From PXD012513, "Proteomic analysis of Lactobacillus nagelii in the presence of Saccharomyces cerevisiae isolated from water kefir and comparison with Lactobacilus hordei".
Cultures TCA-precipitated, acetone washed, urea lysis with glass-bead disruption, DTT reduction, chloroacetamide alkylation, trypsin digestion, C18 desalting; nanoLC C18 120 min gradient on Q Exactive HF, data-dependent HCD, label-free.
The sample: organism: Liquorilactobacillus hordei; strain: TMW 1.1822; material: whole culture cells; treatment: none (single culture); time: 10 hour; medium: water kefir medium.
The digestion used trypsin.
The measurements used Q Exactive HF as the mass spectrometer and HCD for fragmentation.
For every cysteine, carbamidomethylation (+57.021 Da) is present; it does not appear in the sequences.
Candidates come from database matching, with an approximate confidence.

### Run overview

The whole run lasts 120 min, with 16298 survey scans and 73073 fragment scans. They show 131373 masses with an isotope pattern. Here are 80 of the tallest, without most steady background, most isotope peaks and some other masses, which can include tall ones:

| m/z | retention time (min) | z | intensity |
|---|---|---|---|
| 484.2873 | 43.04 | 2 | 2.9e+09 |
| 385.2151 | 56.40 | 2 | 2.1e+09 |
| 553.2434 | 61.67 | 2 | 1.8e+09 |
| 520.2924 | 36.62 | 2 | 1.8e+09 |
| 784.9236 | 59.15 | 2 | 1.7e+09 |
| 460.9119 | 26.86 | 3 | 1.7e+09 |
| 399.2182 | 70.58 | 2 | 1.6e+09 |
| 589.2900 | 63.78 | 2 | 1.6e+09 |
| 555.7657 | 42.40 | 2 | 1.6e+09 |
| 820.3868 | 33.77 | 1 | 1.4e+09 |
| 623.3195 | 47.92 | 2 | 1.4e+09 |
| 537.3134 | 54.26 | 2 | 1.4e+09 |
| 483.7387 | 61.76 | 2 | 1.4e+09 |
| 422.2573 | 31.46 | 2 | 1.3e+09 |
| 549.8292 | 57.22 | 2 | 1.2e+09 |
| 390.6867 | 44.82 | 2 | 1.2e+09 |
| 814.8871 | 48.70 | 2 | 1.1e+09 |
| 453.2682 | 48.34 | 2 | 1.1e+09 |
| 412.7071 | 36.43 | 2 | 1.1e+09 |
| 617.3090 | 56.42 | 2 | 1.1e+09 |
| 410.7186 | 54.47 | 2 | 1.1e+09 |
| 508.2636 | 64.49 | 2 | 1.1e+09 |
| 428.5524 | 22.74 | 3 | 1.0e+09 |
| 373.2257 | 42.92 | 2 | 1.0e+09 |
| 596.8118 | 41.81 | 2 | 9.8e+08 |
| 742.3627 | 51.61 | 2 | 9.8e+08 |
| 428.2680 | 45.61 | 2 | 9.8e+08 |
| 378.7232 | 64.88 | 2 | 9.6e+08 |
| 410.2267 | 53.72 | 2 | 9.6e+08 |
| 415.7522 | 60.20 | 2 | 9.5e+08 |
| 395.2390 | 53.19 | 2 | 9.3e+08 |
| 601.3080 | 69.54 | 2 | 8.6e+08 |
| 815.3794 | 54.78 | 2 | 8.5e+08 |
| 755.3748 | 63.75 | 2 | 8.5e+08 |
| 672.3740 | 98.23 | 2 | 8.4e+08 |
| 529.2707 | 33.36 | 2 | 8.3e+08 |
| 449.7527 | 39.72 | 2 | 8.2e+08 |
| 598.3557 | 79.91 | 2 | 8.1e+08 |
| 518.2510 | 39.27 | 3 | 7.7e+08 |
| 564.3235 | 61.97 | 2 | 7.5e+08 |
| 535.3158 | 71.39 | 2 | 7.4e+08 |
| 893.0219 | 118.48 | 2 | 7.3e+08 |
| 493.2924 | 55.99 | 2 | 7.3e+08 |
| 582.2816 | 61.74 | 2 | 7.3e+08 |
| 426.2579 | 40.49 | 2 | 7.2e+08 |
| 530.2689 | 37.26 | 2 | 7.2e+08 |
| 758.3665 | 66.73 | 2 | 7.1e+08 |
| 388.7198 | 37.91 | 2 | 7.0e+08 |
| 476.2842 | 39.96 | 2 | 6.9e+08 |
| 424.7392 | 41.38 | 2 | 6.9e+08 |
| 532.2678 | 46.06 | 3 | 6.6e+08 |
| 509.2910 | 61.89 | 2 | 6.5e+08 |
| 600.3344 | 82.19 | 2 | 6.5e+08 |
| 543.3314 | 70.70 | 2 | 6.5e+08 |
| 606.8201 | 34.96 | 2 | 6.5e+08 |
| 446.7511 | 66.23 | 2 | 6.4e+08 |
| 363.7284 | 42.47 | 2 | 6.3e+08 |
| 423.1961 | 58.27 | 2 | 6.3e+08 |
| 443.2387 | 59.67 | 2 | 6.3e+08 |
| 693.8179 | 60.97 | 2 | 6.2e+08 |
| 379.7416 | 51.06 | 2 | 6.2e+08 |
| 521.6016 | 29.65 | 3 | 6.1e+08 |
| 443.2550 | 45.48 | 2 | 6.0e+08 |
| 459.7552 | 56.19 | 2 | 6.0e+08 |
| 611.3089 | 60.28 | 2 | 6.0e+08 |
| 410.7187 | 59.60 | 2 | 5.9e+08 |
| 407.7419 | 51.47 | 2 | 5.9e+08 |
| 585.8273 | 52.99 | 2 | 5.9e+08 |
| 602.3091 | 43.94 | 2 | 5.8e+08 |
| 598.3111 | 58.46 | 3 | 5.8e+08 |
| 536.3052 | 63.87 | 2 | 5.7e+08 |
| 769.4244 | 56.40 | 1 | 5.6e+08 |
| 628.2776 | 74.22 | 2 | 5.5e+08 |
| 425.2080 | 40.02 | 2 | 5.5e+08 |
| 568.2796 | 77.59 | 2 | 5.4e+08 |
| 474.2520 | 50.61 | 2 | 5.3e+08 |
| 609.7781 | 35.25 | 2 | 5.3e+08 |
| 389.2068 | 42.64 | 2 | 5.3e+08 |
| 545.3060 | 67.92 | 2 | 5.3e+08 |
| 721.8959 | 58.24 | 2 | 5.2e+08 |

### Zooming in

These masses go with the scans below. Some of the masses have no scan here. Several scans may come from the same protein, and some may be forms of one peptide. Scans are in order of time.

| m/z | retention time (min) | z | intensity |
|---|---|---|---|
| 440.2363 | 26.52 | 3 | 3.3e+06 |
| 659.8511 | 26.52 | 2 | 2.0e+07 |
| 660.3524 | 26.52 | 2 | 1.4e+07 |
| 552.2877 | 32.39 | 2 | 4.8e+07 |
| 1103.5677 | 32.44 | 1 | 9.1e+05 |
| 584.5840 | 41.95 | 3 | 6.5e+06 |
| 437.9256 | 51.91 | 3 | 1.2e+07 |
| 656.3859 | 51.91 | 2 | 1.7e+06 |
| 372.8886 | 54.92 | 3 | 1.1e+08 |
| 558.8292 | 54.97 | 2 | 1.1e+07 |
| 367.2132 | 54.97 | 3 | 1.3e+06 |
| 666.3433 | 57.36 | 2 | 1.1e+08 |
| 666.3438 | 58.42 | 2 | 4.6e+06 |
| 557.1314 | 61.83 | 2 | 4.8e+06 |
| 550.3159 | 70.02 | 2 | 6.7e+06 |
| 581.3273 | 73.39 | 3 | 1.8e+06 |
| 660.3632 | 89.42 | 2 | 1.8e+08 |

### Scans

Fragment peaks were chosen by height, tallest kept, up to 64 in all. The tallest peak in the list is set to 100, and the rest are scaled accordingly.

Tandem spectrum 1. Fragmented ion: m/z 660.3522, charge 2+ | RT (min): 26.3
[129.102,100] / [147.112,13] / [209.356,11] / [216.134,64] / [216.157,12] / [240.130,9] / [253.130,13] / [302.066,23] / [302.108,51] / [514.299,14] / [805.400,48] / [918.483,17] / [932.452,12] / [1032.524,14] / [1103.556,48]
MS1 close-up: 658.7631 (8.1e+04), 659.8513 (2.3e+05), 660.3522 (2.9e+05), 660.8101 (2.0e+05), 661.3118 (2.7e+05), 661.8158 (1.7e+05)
Marked peaks:
- 129.102: y1-H2O+
- 147.112: y1+
- 216.134: b2+
- 514.299: b5+
- 805.400: y7+
- 918.483: y8+
- 1032.524: y9+
- 1103.556: y10+
First choice: SKANLSSENQIK isolated at M+1
Est. probability: 0.90
Runners-up: nothing close
From: Heat-shock protein Hsp20 (BSQ49_11185, A0A3S6QRJ1, Liquorilactobacillus hordei)

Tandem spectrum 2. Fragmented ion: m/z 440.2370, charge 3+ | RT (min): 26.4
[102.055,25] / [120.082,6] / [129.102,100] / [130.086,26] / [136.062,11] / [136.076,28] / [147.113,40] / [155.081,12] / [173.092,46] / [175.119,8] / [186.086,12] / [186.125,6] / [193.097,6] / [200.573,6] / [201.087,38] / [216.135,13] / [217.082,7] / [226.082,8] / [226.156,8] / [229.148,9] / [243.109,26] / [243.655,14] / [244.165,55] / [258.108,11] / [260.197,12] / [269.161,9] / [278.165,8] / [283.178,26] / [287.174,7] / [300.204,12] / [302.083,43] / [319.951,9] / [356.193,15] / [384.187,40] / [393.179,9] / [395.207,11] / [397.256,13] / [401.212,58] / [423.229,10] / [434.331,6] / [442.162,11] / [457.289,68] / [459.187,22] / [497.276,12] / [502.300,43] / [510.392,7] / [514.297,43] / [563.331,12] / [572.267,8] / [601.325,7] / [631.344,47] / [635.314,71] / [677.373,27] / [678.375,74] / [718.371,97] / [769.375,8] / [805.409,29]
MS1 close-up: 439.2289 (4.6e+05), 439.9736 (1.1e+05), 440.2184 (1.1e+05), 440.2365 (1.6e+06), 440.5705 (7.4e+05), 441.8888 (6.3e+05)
Marked peaks:
- 102.055: Imm-E
- 129.102: y1-H2O+
- 130.086: y1-NH3+
- 147.113: y1+
- 216.135: b2+
- 260.197: y2+
- 269.161: b3-H2O+
- 287.174: b3+
- 356.193: int NQI
- 384.187: b4-NH3+
- 401.212: b4+
- 459.187: int SENQ
- 497.276: b5-NH3+
- 502.300: y4+
- 514.297: b5+
- 601.325: b6+
- 631.344: y5+
- 718.371: y6+
- 805.409: y7+
First choice: SKANLSSENQIK
Est. probability: 0.99
Runners-up: nothing close
From: Heat-shock protein Hsp20 (BSQ49_11185, A0A3S6QRJ1, Liquorilactobacillus hordei)

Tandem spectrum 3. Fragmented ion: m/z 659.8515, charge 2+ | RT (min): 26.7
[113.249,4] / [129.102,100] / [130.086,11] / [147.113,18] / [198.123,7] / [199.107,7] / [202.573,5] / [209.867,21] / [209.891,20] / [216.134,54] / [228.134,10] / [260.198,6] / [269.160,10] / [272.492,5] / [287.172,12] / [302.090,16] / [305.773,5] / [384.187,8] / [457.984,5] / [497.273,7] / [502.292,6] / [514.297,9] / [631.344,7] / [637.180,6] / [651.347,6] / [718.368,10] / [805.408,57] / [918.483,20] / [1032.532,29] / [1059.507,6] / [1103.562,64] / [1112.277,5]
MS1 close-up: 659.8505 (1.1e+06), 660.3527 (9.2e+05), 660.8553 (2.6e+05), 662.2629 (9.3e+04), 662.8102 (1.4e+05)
The same neutral mass as scan 2, at another charge and at about the same time. The peaks in common include that scan's b3+, b5+, y1+, y2+, y4+, y5+, y6+ and y7+.
Marked peaks:
- 129.102: y1-H2O+
- 130.086: y1-NH3+
- 147.113: y1+
- 198.123: b2-H2O+
- 199.107: b2-NH3+
- 216.134: b2+
- 228.134: int NL
- 260.198: y2+
- 269.160: b3-H2O+
- 287.172: b3+
- 384.187: b4-NH3+
- 497.273: b5-NH3+
- 502.292: y4+
- 514.297: b5+
- 631.344: y5+
- 651.347: prec-NH3++
- 718.368: y6+
- 805.408: y7+
- 918.483: y8+
- 1032.532: y9+
- 1059.507: b10+
- 1103.562: y10+
First choice: SKANLSSENQIK
Est. probability: 0.99
Runners-up: nothing close
From: Heat-shock protein Hsp20 (BSQ49_11185, A0A3S6QRJ1, Liquorilactobacillus hordei)

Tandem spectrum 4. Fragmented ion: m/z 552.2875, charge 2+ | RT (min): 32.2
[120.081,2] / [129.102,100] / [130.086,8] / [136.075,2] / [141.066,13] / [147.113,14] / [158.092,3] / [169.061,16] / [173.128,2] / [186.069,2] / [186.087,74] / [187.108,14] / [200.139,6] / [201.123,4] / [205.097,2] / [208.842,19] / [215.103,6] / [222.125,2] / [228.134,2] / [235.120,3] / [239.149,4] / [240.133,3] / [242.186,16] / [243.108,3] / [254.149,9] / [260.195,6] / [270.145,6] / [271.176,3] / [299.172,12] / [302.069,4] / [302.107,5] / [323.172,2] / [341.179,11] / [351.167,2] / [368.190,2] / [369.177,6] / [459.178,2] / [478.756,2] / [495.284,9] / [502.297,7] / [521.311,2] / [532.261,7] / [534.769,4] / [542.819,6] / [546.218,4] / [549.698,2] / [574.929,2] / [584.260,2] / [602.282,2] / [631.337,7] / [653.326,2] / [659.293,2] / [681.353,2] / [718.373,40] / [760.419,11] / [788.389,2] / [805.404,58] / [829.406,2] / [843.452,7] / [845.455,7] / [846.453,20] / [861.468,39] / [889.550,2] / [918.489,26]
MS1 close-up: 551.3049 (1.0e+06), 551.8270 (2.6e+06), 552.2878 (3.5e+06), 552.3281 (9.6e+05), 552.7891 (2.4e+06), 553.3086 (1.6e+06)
Relative to scan 3, the neutral mass is about 215.13 Da lighter. Shared peaks include that scan's y1+, y2+, y4+, y5+, y6+, y7+ and y8+. Moved by the same mass: scan 3's b5+ to 299.172 (b3+ here).
Marked peaks:
- 129.102: y1-H2O+
- 130.086: y1-NH3+
- 147.113: y1+
- 158.092: a2+
- 169.061: b2-NH3+
- 173.128: int LS-CO
- 186.087: b2+
- 200.139: int NL-CO
- 201.123: int LS
- 228.134: int NL
- 242.186: y2-H2O+
- 243.108: int NQ
- 260.195: y2+
- 271.176: a3+
- 299.172: b3+
- 368.190: b4-H2O+
- 369.177: b4-NH3+
- 502.297: y4+
- 584.260: b6-H2O+
- 602.282: b6+
- 631.337: y5+
- 718.373: y6+
- 788.389: y7-NH3+
- 805.404: y7+
- 918.489: y8+
First choice: ANLSSENQIK
Est. probability: 0.99
Runners-up: nothing close
From: Heat-shock protein Hsp20 (BSQ49_11185, A0A3S6QRJ1, Liquorilactobacillus hordei)

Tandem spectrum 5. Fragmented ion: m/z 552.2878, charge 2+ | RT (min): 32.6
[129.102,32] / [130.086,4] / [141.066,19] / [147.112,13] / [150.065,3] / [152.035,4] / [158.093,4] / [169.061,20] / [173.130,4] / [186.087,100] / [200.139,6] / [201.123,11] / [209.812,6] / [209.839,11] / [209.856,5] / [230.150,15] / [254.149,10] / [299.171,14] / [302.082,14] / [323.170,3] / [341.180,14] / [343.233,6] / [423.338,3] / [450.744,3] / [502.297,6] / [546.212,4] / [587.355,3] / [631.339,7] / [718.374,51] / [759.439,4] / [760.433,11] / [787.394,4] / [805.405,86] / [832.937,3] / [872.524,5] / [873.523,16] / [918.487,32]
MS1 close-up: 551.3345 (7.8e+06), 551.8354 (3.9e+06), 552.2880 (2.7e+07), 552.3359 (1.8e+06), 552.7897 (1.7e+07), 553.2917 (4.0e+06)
The same precursor as scan 4 and at about the same time. Shared peaks include scan 4's b2+, b3+, y1+, y4+, y5+, y6+, y7+ and y8+.
Marked peaks:
- 129.102: y1-H2O+
- 130.086: y1-NH3+
- 147.112: y1+
- 158.093: a2+
- 169.061: b2-NH3+
- 173.130: int LS-CO
- 186.087: b2+
- 201.123: int LS
- 299.171: b3+
- 450.744: y8-H2O++
- 502.297: y4+
- 631.339: y5+
- 718.374: y6+
- 787.394: y7-H2O+
- 805.405: y7+
- 918.487: y8+
First choice: ANLSSENQIK
Est. probability: 0.99
Runners-up: nothing close
From: Heat-shock protein Hsp20 (BSQ49_11185, A0A3S6QRJ1, Liquorilactobacillus hordei)

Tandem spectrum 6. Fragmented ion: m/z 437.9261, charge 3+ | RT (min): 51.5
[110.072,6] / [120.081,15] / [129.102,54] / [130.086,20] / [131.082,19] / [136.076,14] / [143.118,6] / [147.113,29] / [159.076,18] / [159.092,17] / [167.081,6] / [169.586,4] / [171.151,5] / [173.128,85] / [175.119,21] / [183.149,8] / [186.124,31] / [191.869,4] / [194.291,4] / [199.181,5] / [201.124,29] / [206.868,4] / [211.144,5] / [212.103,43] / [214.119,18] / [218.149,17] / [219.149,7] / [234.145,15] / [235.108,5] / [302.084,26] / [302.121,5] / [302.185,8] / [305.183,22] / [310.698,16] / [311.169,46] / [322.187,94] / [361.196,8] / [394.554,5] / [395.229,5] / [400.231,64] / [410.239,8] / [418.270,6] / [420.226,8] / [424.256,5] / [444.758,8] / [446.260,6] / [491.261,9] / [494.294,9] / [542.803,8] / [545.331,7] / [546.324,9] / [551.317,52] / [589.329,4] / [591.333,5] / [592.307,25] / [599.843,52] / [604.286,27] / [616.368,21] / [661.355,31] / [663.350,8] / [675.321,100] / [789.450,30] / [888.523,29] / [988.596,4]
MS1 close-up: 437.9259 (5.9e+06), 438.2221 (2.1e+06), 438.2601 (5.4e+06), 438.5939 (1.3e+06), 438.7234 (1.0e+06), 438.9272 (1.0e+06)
Marked peaks:
- 129.102: y1-H2O+
- 130.086: y1-NH3+
- 147.113: y1+
- 183.149: a2+
- 201.124: y2-NH3+
- 211.144: b2+
- 218.149: y2+
- 305.183: y3+
- 311.169: int PNV
- 395.229: y7++
- 400.231: y11+++
- 410.239: int PNVV
- 418.270: y4+
- 424.256: b4+
- 444.758: y8++
- 494.294: y9++
- 542.803: y10-NH3++
- 546.324: y5+
- 551.317: y10++
- 591.333: y11-NH3++
- 599.843: y11++
- 661.355: y6+
- 789.450: y7+
- 888.523: y8+
First choice: LPNVVKDQISAK
Est. probability: 0.99
Runners-up: nothing close
From: Heat-shock protein Hsp20 (BSQ49_11185, A0A3S6QRJ1, Liquorilactobacillus hordei)
Probably co-isolated: LLHGQVATAWSK [z=3] - y2+ 234.145, y3+ 420.226, y4+ 491.261, y5+ 592.307, y6+ 663.350

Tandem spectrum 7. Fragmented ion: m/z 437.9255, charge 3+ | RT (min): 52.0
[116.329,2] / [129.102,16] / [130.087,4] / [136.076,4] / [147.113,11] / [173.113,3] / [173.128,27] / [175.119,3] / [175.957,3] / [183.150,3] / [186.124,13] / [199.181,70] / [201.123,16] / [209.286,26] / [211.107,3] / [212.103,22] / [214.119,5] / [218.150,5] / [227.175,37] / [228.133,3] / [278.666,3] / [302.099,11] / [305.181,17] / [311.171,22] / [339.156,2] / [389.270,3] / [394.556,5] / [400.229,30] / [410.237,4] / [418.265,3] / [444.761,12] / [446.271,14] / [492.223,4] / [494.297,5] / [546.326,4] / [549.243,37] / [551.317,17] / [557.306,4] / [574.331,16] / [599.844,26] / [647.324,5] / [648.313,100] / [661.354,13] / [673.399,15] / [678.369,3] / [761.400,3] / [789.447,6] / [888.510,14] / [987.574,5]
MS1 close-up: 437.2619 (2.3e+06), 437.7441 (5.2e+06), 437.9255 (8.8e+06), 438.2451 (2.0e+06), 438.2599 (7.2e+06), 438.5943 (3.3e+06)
The same precursor as scan 6 and at about the same time. Recurring here: scan 6's y6+, y7+, y8+, y8++, y9++, y10++, y11++ and y11+++.
Marked peaks:
- 129.102: y1-H2O+
- 130.087: y1-NH3+
- 147.113: y1+
- 183.150: a2+
- 201.123: y2-NH3+
- 218.150: y2+
- 305.181: y3+
- 311.171: int PNV
- 400.229: y11+++
- 410.237: int PNVV
- 418.265: y4+
- 444.761: y8++
- 494.297: y9++
- 546.326: y5+
- 551.317: y10++
- 574.331: b11-H2O++
- 599.844: y11++
- 661.354: y6+
- 789.447: y7+
- 888.510: y8+
- 987.574: y9+
First choice: LPNVVKDQISAK
Est. probability: 0.99
Runners-up: nothing close
From: Heat-shock protein Hsp20 (BSQ49_11185, A0A3S6QRJ1, Liquorilactobacillus hordei)

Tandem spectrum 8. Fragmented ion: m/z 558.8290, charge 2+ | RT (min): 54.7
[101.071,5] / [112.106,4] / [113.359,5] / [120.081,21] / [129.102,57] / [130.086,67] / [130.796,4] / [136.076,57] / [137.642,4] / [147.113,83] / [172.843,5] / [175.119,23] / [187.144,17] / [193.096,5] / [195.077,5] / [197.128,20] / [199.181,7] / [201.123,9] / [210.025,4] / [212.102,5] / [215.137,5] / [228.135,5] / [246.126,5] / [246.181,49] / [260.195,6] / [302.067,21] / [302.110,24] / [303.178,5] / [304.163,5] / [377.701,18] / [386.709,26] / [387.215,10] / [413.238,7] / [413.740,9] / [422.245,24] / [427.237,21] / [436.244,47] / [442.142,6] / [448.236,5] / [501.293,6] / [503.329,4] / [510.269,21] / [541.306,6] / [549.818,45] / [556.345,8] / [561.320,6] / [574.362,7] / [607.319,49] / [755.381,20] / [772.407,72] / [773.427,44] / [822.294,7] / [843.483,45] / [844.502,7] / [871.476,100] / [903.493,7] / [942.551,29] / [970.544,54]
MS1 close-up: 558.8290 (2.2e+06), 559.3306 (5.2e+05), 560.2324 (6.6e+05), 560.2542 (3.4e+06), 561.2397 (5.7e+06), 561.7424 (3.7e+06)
Marked peaks:
- 101.071: a1+
- 129.102: y1-H2O+
- 130.086: y1-NH3+
- 136.076: Imm-Y
- 147.113: y1+
- 212.102: int PN
- 246.181: y2+
- 377.701: b6-H2O++
- 386.709: b6++
- 427.237: b7-H2O++
- 436.244: b7++
- 448.236: b3+
- 549.818: prec-H2O++
- 556.345: y5+
- 561.320: b4+
- 755.381: b6-NH3+
- 772.407: b6+
- 843.483: a7+
- 871.476: b7+
- 942.551: a8+
- 970.544: b8+
First choice: QYRLPNVVK
Est. probability: 0.98
Runners-up: nothing close
From: Heat-shock protein Hsp20 (BSQ49_11185, A0A3S6QRJ1, Liquorilactobacillus hordei)

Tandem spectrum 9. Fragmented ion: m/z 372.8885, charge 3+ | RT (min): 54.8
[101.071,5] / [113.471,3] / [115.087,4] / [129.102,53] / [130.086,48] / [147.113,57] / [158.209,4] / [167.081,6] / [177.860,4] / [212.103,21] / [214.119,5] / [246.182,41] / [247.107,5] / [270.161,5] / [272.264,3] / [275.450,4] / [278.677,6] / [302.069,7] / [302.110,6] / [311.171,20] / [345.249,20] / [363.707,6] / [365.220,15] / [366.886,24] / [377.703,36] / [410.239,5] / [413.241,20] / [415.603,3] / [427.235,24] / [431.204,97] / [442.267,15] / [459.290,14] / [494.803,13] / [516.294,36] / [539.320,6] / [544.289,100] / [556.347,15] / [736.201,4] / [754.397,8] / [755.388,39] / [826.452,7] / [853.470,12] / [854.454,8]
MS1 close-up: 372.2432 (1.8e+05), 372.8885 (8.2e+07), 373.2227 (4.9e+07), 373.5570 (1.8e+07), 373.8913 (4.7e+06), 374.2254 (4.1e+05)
The same neutral mass as scan 8, at another charge and at about the same time. The peaks in common include scan 8's y1+, y2+ and y5+.
Marked peaks:
- 101.071: a1+
- 129.102: y1-H2O+
- 130.086: y1-NH3+
- 147.113: y1+
- 212.103: int PN
- 214.119: int NV
- 246.182: y2+
- 270.161: y5-NH3++
- 278.677: y5++
- 311.171: int PNV
- 345.249: y3+
- 366.886: prec-H2O+++
- 377.703: b6-H2O++
- 410.239: int PNVV
- 427.235: b7-H2O++
- 431.204: b3-NH3+
- 442.267: y4-NH3+
- 459.290: y4+
- 494.803: y8++
- 539.320: y5-NH3+
- 544.289: b4-NH3+
- 556.347: y5+
- 754.397: b6-H2O+
- 755.388: b6-NH3+
- 853.470: b7-H2O+
- 854.454: b7-NH3+
First choice: QYRLPNVVK
Est. probability: 0.99
Runners-up: nothing close
From: Heat-shock protein Hsp20 (BSQ49_11185, A0A3S6QRJ1, Liquorilactobacillus hordei)

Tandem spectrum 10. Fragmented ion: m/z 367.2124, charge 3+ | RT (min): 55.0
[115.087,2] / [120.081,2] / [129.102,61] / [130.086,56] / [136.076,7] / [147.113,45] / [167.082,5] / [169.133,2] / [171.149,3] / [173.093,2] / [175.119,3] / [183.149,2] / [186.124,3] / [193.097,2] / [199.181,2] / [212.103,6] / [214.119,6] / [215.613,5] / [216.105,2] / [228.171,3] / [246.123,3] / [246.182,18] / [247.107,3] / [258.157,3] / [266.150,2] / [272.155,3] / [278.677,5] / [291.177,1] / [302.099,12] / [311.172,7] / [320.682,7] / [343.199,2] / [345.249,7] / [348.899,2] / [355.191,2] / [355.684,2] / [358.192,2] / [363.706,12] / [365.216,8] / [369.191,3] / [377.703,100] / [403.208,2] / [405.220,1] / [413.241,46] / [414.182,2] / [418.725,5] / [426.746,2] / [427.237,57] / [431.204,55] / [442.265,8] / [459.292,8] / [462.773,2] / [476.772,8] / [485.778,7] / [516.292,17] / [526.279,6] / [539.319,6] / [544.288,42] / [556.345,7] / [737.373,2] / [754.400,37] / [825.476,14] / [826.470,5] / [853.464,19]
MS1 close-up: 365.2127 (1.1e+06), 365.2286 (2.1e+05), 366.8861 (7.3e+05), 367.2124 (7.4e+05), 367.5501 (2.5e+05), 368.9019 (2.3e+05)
Compared with scan 8, the neutral mass is about 17.03 Da lighter. The peaks in common include that scan's y1+, y2+ and y5+. Shifted by that mass: scan 8's b3+ to 431.204, b4+ to 544.288.
Marked peaks:
- 129.102: y1-H2O+
- 130.086: y1-NH3+
- 136.076: Imm-Y
- 147.113: y1+
- 216.105: b3++
- 228.171: y2-H2O+
- 246.182: y2+
- 247.107: a2+
- 278.677: y5++
- 311.172: int PNV
- 345.249: y3+
- 369.191: b6-H2O++
- 403.208: a3+
- 414.182: b3-NH3+
- 418.725: b7-H2O++
- 431.204: b3+
- 442.265: y4-NH3+
- 459.292: y4+
- 516.292: a4+
- 526.279: b4-H2O+
- 539.319: y5-NH3+
- 544.288: b4+
- 556.345: y5+
- 737.373: b6-H2O+
First choice: (pyro)-QYRLPNVVK
Est. probability: 0.99
Runners-up: nothing close
From: Heat-shock protein Hsp20 (BSQ49_11185, A0A3S6QRJ1, Liquorilactobacillus hordei)

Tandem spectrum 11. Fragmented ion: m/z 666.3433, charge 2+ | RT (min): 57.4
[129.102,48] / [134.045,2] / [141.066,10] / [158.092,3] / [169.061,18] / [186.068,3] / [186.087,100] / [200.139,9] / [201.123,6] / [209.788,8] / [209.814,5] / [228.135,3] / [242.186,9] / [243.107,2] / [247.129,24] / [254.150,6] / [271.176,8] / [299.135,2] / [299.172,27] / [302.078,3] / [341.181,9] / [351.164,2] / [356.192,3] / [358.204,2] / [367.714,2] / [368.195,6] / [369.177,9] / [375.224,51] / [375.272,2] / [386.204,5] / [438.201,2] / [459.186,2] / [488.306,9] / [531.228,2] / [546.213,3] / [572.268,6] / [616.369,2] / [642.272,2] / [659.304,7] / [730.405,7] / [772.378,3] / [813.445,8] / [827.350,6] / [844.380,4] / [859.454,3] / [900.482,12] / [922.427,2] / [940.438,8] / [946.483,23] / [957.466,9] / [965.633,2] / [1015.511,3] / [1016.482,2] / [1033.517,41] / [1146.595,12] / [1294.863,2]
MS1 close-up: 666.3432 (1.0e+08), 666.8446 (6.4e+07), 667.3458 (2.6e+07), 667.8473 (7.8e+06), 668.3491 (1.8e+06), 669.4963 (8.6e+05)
Compared with scan 5, this peptide measures about 228.11 Da heavier. Recurring here: scan 5's b2+ and b3+. Shifted by that mass: that scan's y1+ to 375.224 (y3+ here), y4+ to 730.405 (y6+ here), y5+ to 859.454 (y7+ here), y6+ to 946.483 (y8+ here), y7+ to 1033.517 (y9+ here).
Marked peaks:
- 134.045: y1+
- 158.092: a2+
- 169.061: b2-NH3+
- 186.087: b2+
- 200.139: int NL-CO
- 201.123: int LS
- 228.135: int NL
- 242.186: int IK
- 243.107: int NQ
- 247.129: y2+
- 271.176: a3+
- 299.172: b3+
- 356.192: int NQI
- 368.195: b4-H2O+
- 369.177: b4-NH3+
- 375.224: y3+
- 386.204: b4+
- 459.186: int SENQ
- 488.306: y4+
- 616.369: y5+
- 730.405: y6+
- 827.350: b8-NH3+
- 844.380: b8+
- 859.454: y7+
- 940.438: b9-NH3+
- 946.483: y8+
- 957.466: b9+
- 1015.511: y9-H2O+
- 1016.482: y9-NH3+
- 1033.517: y9+
- 1146.595: y10+
First choice: ANLSSENQIKID
Est. probability: 0.99
Runners-up: nothing close
From: Heat-shock protein Hsp20 (BSQ49_11185, A0A3S6QRJ1, Liquorilactobacillus hordei)

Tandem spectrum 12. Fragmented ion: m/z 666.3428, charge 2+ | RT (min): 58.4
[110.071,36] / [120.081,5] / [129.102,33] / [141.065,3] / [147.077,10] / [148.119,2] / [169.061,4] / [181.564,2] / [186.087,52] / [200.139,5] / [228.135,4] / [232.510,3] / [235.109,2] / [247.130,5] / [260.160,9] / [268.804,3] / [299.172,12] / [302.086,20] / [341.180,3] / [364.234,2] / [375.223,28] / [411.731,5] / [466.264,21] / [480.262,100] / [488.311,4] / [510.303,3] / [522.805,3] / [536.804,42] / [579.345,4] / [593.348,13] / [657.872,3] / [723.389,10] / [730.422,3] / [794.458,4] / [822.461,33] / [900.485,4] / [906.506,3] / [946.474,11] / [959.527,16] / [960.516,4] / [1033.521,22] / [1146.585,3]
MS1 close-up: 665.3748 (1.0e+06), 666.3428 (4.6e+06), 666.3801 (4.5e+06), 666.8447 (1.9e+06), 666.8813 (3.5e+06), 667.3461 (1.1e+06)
The same precursor as scan 11. Recurring here: scan 11's b3+, y2+, y3+, y4+, y6+, y8+, y9+ and y10+.
Marked peaks:
- 169.061: b2-NH3+
- 186.087: b2+
- 247.130: y2+
- 299.172: b3+
- 375.223: y3+
- 488.311: y4+
- 730.422: y6+
- 946.474: y8+
- 1033.521: y9+
- 1146.585: y10+
First choice: ANLSSENQIKID
Est. probability: 0.99
Runners-up: nothing close
From: Heat-shock protein Hsp20 (BSQ49_11185, A0A3S6QRJ1, Liquorilactobacillus hordei)

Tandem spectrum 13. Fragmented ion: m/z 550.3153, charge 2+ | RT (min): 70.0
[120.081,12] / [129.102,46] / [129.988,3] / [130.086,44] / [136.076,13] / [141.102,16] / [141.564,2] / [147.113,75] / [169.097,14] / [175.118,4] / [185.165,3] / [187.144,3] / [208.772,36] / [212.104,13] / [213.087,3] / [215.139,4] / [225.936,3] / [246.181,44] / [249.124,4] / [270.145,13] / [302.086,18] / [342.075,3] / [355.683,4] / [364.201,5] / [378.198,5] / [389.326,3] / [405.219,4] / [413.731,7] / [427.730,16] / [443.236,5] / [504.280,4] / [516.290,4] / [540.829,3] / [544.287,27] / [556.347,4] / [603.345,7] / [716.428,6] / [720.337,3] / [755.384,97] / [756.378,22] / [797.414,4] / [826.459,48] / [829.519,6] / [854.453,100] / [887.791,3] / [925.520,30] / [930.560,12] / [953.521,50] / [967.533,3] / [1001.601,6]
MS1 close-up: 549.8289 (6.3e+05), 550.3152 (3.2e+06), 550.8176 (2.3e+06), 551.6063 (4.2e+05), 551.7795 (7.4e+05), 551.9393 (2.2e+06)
Same neutral mass as scan 10, in a different charge state, but 15 min later. Recurring here: scan 10's b4+, y1+, y2+ and y5+.
Marked peaks:
- 129.102: y1-H2O+
- 130.086: y1-NH3+
- 136.076: Imm-Y
- 147.113: y1+
- 212.104: int PN
- 246.181: y2+
- 378.198: b6++
- 427.730: b7++
- 516.290: a4+
- 544.287: b4+
- 556.347: y5+
- 755.384: b6+
- 826.459: a7+
- 854.453: b7+
- 925.520: a8+
- 953.521: b8+
First choice: (pyro)-QYRLPNVVK
Est. probability: 0.90
Runners-up: nothing close
From: Heat-shock protein Hsp20 (BSQ49_11185, A0A3S6QRJ1, Liquorilactobacillus hordei)

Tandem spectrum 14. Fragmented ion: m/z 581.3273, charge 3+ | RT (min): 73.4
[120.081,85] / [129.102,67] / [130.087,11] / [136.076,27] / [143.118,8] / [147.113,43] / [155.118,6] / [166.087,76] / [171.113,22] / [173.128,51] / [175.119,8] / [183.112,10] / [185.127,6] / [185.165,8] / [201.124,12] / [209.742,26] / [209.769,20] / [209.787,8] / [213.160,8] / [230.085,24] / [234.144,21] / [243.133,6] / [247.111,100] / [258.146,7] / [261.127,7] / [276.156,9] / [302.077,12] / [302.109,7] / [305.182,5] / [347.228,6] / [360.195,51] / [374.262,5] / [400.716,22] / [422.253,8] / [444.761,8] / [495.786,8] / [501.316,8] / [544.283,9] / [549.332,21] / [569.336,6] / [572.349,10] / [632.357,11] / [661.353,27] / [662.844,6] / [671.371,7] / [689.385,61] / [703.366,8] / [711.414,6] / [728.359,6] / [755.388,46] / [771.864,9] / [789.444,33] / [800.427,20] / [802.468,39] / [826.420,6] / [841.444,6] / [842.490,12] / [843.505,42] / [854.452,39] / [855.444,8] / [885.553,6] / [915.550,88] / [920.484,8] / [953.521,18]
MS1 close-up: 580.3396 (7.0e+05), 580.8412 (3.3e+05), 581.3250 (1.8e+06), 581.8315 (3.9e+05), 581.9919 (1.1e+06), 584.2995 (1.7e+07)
Compared with scan 13, the neutral mass is about 642.34 Da heavier. Recurring here: scan 13's b4+, b6+, b7+, b8+ and y1+.
Marked peaks:
- 129.102: y1-H2O+
- 130.087: y1-NH3+
- 136.076: Imm-Y
- 147.113: y1+
- 201.124: y2-NH3+
- 247.111: a2+
- 305.182: y3+
- 444.761: y8++
- 544.283: b4+
- 661.353: y6+
- 755.388: b6+
- 789.444: y7+
- 854.452: b7+
- 953.521: b8+
First choice: (pyro)-QYRLPNVVKDQISAK
Est. probability: 0.90
Runners-up: nothing close
From: Heat-shock protein Hsp20 (BSQ49_11185, A0A3S6QRJ1, Liquorilactobacillus hordei)

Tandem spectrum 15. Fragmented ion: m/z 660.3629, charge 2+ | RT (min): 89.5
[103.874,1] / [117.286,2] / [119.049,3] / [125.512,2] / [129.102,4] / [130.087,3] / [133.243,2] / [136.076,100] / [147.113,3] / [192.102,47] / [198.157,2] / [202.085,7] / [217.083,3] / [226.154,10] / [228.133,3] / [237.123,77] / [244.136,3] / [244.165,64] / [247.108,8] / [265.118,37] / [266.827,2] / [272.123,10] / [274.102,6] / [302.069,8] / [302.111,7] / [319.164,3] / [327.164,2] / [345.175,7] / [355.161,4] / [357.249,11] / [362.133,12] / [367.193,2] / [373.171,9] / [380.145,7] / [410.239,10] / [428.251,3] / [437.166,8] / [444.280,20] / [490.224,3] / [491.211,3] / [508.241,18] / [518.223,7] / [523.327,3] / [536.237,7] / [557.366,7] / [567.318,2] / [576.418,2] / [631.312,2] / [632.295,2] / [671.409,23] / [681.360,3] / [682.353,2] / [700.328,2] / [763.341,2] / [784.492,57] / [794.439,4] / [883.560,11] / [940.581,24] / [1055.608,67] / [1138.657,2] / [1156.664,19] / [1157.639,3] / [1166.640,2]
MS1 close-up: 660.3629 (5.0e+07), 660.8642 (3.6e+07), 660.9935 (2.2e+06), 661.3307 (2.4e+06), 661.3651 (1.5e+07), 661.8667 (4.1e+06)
Marked peaks:
- 129.102: y1-H2O+
- 130.087: y1-NH3+
- 136.076: Imm-Y
- 147.113: y1+
- 217.083: int TD
- 226.154: y2-H2O+
- 228.133: int LN
- 237.123: a2+
- 244.165: y2+
- 247.108: b2-H2O+
- 265.118: b2+
- 272.123: int DGV
- 274.102: int TDG
- 357.249: y3+
- 362.133: b3-H2O+
- 373.171: int TDGV
- 380.145: b3+
- 428.251: int LNIS
- 437.166: b4+
- 444.280: y4+
- 508.241: a5+
- 518.223: b5-H2O+
- 536.237: b5+
- 557.366: y5+
- 631.312: b6-H2O+
- 671.409: y6+
- 784.492: y7+
- 883.560: y8+
- 940.581: y9+
- 1055.608: y10+
- 1156.664: y11+
First choice: YTDGVLNISLPK
Est. probability: 0.99
Runners-up: nothing close
From: Heat-shock protein Hsp20 (BSQ49_11185, A0A3S6QRJ1, Liquorilactobacillus hordei)

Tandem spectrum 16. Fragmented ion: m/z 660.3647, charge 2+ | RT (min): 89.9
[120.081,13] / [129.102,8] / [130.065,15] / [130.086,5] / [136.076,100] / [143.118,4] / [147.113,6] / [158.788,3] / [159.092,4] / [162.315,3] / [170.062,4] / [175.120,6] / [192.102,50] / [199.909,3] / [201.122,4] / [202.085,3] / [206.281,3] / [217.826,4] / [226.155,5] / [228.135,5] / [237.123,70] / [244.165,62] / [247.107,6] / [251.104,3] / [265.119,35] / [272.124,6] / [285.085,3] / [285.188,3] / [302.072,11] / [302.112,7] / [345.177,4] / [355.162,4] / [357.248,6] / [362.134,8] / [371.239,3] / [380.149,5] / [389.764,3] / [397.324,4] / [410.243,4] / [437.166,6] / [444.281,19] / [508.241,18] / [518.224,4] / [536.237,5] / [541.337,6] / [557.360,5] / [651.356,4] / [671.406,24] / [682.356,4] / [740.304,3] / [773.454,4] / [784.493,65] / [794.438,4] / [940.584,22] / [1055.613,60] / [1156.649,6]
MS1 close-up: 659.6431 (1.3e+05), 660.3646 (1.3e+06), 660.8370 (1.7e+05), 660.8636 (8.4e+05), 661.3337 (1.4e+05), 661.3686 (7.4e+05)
The same precursor as scan 15 and at about the same time. The peaks in common include that scan's y3+, y4+, y5+, y6+, y7+, y9+, y10+ and y11+.
Marked peaks:
- 129.102: y1-H2O+
- 130.086: y1-NH3+
- 136.076: Imm-Y
- 147.113: y1+
- 201.122: int IS
- 226.155: y2-H2O+
- 228.135: int LN
- 237.123: a2+
- 244.165: y2+
- 247.107: b2-H2O+
- 265.119: b2+
- 272.124: int DGV
- 357.248: y3+
- 362.134: b3-H2O+
- 380.149: b3+
- 437.166: b4+
- 444.281: y4+
- 508.241: a5+
- 518.224: b5-H2O+
- 536.237: b5+
- 557.360: y5+
- 651.356: prec-H2O++
- 671.406: y6+
- 784.493: y7+
- 940.584: y9+
- 1055.613: y10+
- 1156.649: y11+
First choice: YTDGVLNISLPK
Est. probability: 0.99
Runners-up: nothing close
From: Heat-shock protein Hsp20 (BSQ49_11185, A0A3S6QRJ1, Liquorilactobacillus hordei)

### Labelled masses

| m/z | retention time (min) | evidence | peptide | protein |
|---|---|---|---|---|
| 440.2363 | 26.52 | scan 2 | SKANLSSENQIK | Heat-shock protein Hsp20 (A0A3S6QRJ1) |
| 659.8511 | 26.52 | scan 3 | SKANLSSENQIK | Heat-shock protein Hsp20 (A0A3S6QRJ1) |
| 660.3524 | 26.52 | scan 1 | SKANLSSENQIK isolated at M+1 | Heat-shock protein Hsp20 (A0A3S6QRJ1) |
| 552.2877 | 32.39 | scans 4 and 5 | ANLSSENQIK | Heat-shock protein Hsp20 (A0A3S6QRJ1) |
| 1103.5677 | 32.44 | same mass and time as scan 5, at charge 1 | ANLSSENQIK | Heat-shock protein Hsp20 (A0A3S6QRJ1) |
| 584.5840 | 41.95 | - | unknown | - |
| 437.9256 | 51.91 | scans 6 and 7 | LPNVVKDQISAK | Heat-shock protein Hsp20 (A0A3S6QRJ1) |
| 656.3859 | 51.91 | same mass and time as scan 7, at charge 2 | LPNVVKDQISAK | Heat-shock protein Hsp20 (A0A3S6QRJ1) |
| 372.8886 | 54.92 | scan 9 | QYRLPNVVK | Heat-shock protein Hsp20 (A0A3S6QRJ1) |
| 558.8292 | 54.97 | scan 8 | QYRLPNVVK | Heat-shock protein Hsp20 (A0A3S6QRJ1) |
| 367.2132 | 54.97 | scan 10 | (pyro)-QYRLPNVVK | Heat-shock protein Hsp20 (A0A3S6QRJ1) |
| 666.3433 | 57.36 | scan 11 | ANLSSENQIKID | Heat-shock protein Hsp20 (A0A3S6QRJ1) |
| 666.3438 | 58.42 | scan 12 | ANLSSENQIKID | Heat-shock protein Hsp20 (A0A3S6QRJ1) |
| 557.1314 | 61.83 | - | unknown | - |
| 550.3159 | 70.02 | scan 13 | (pyro)-QYRLPNVVK | Heat-shock protein Hsp20 (A0A3S6QRJ1) |
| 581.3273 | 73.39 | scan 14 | (pyro)-QYRLPNVVKDQISAK | Heat-shock protein Hsp20 (A0A3S6QRJ1) |
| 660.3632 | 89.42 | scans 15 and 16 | YTDGVLNISLPK | Heat-shock protein Hsp20 (A0A3S6QRJ1) |

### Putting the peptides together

- Scans 1, 2, 3, 4, 5, 6, 7, 8, 9, 10, 11, 12, 13, 14, 15 and 16: 7 peptides of Heat-shock protein Hsp20 (BSQ49_11185, A0A3S6QRJ1, Liquorilactobacillus hordei). These scans cover residues 103-143 of its 143 residues.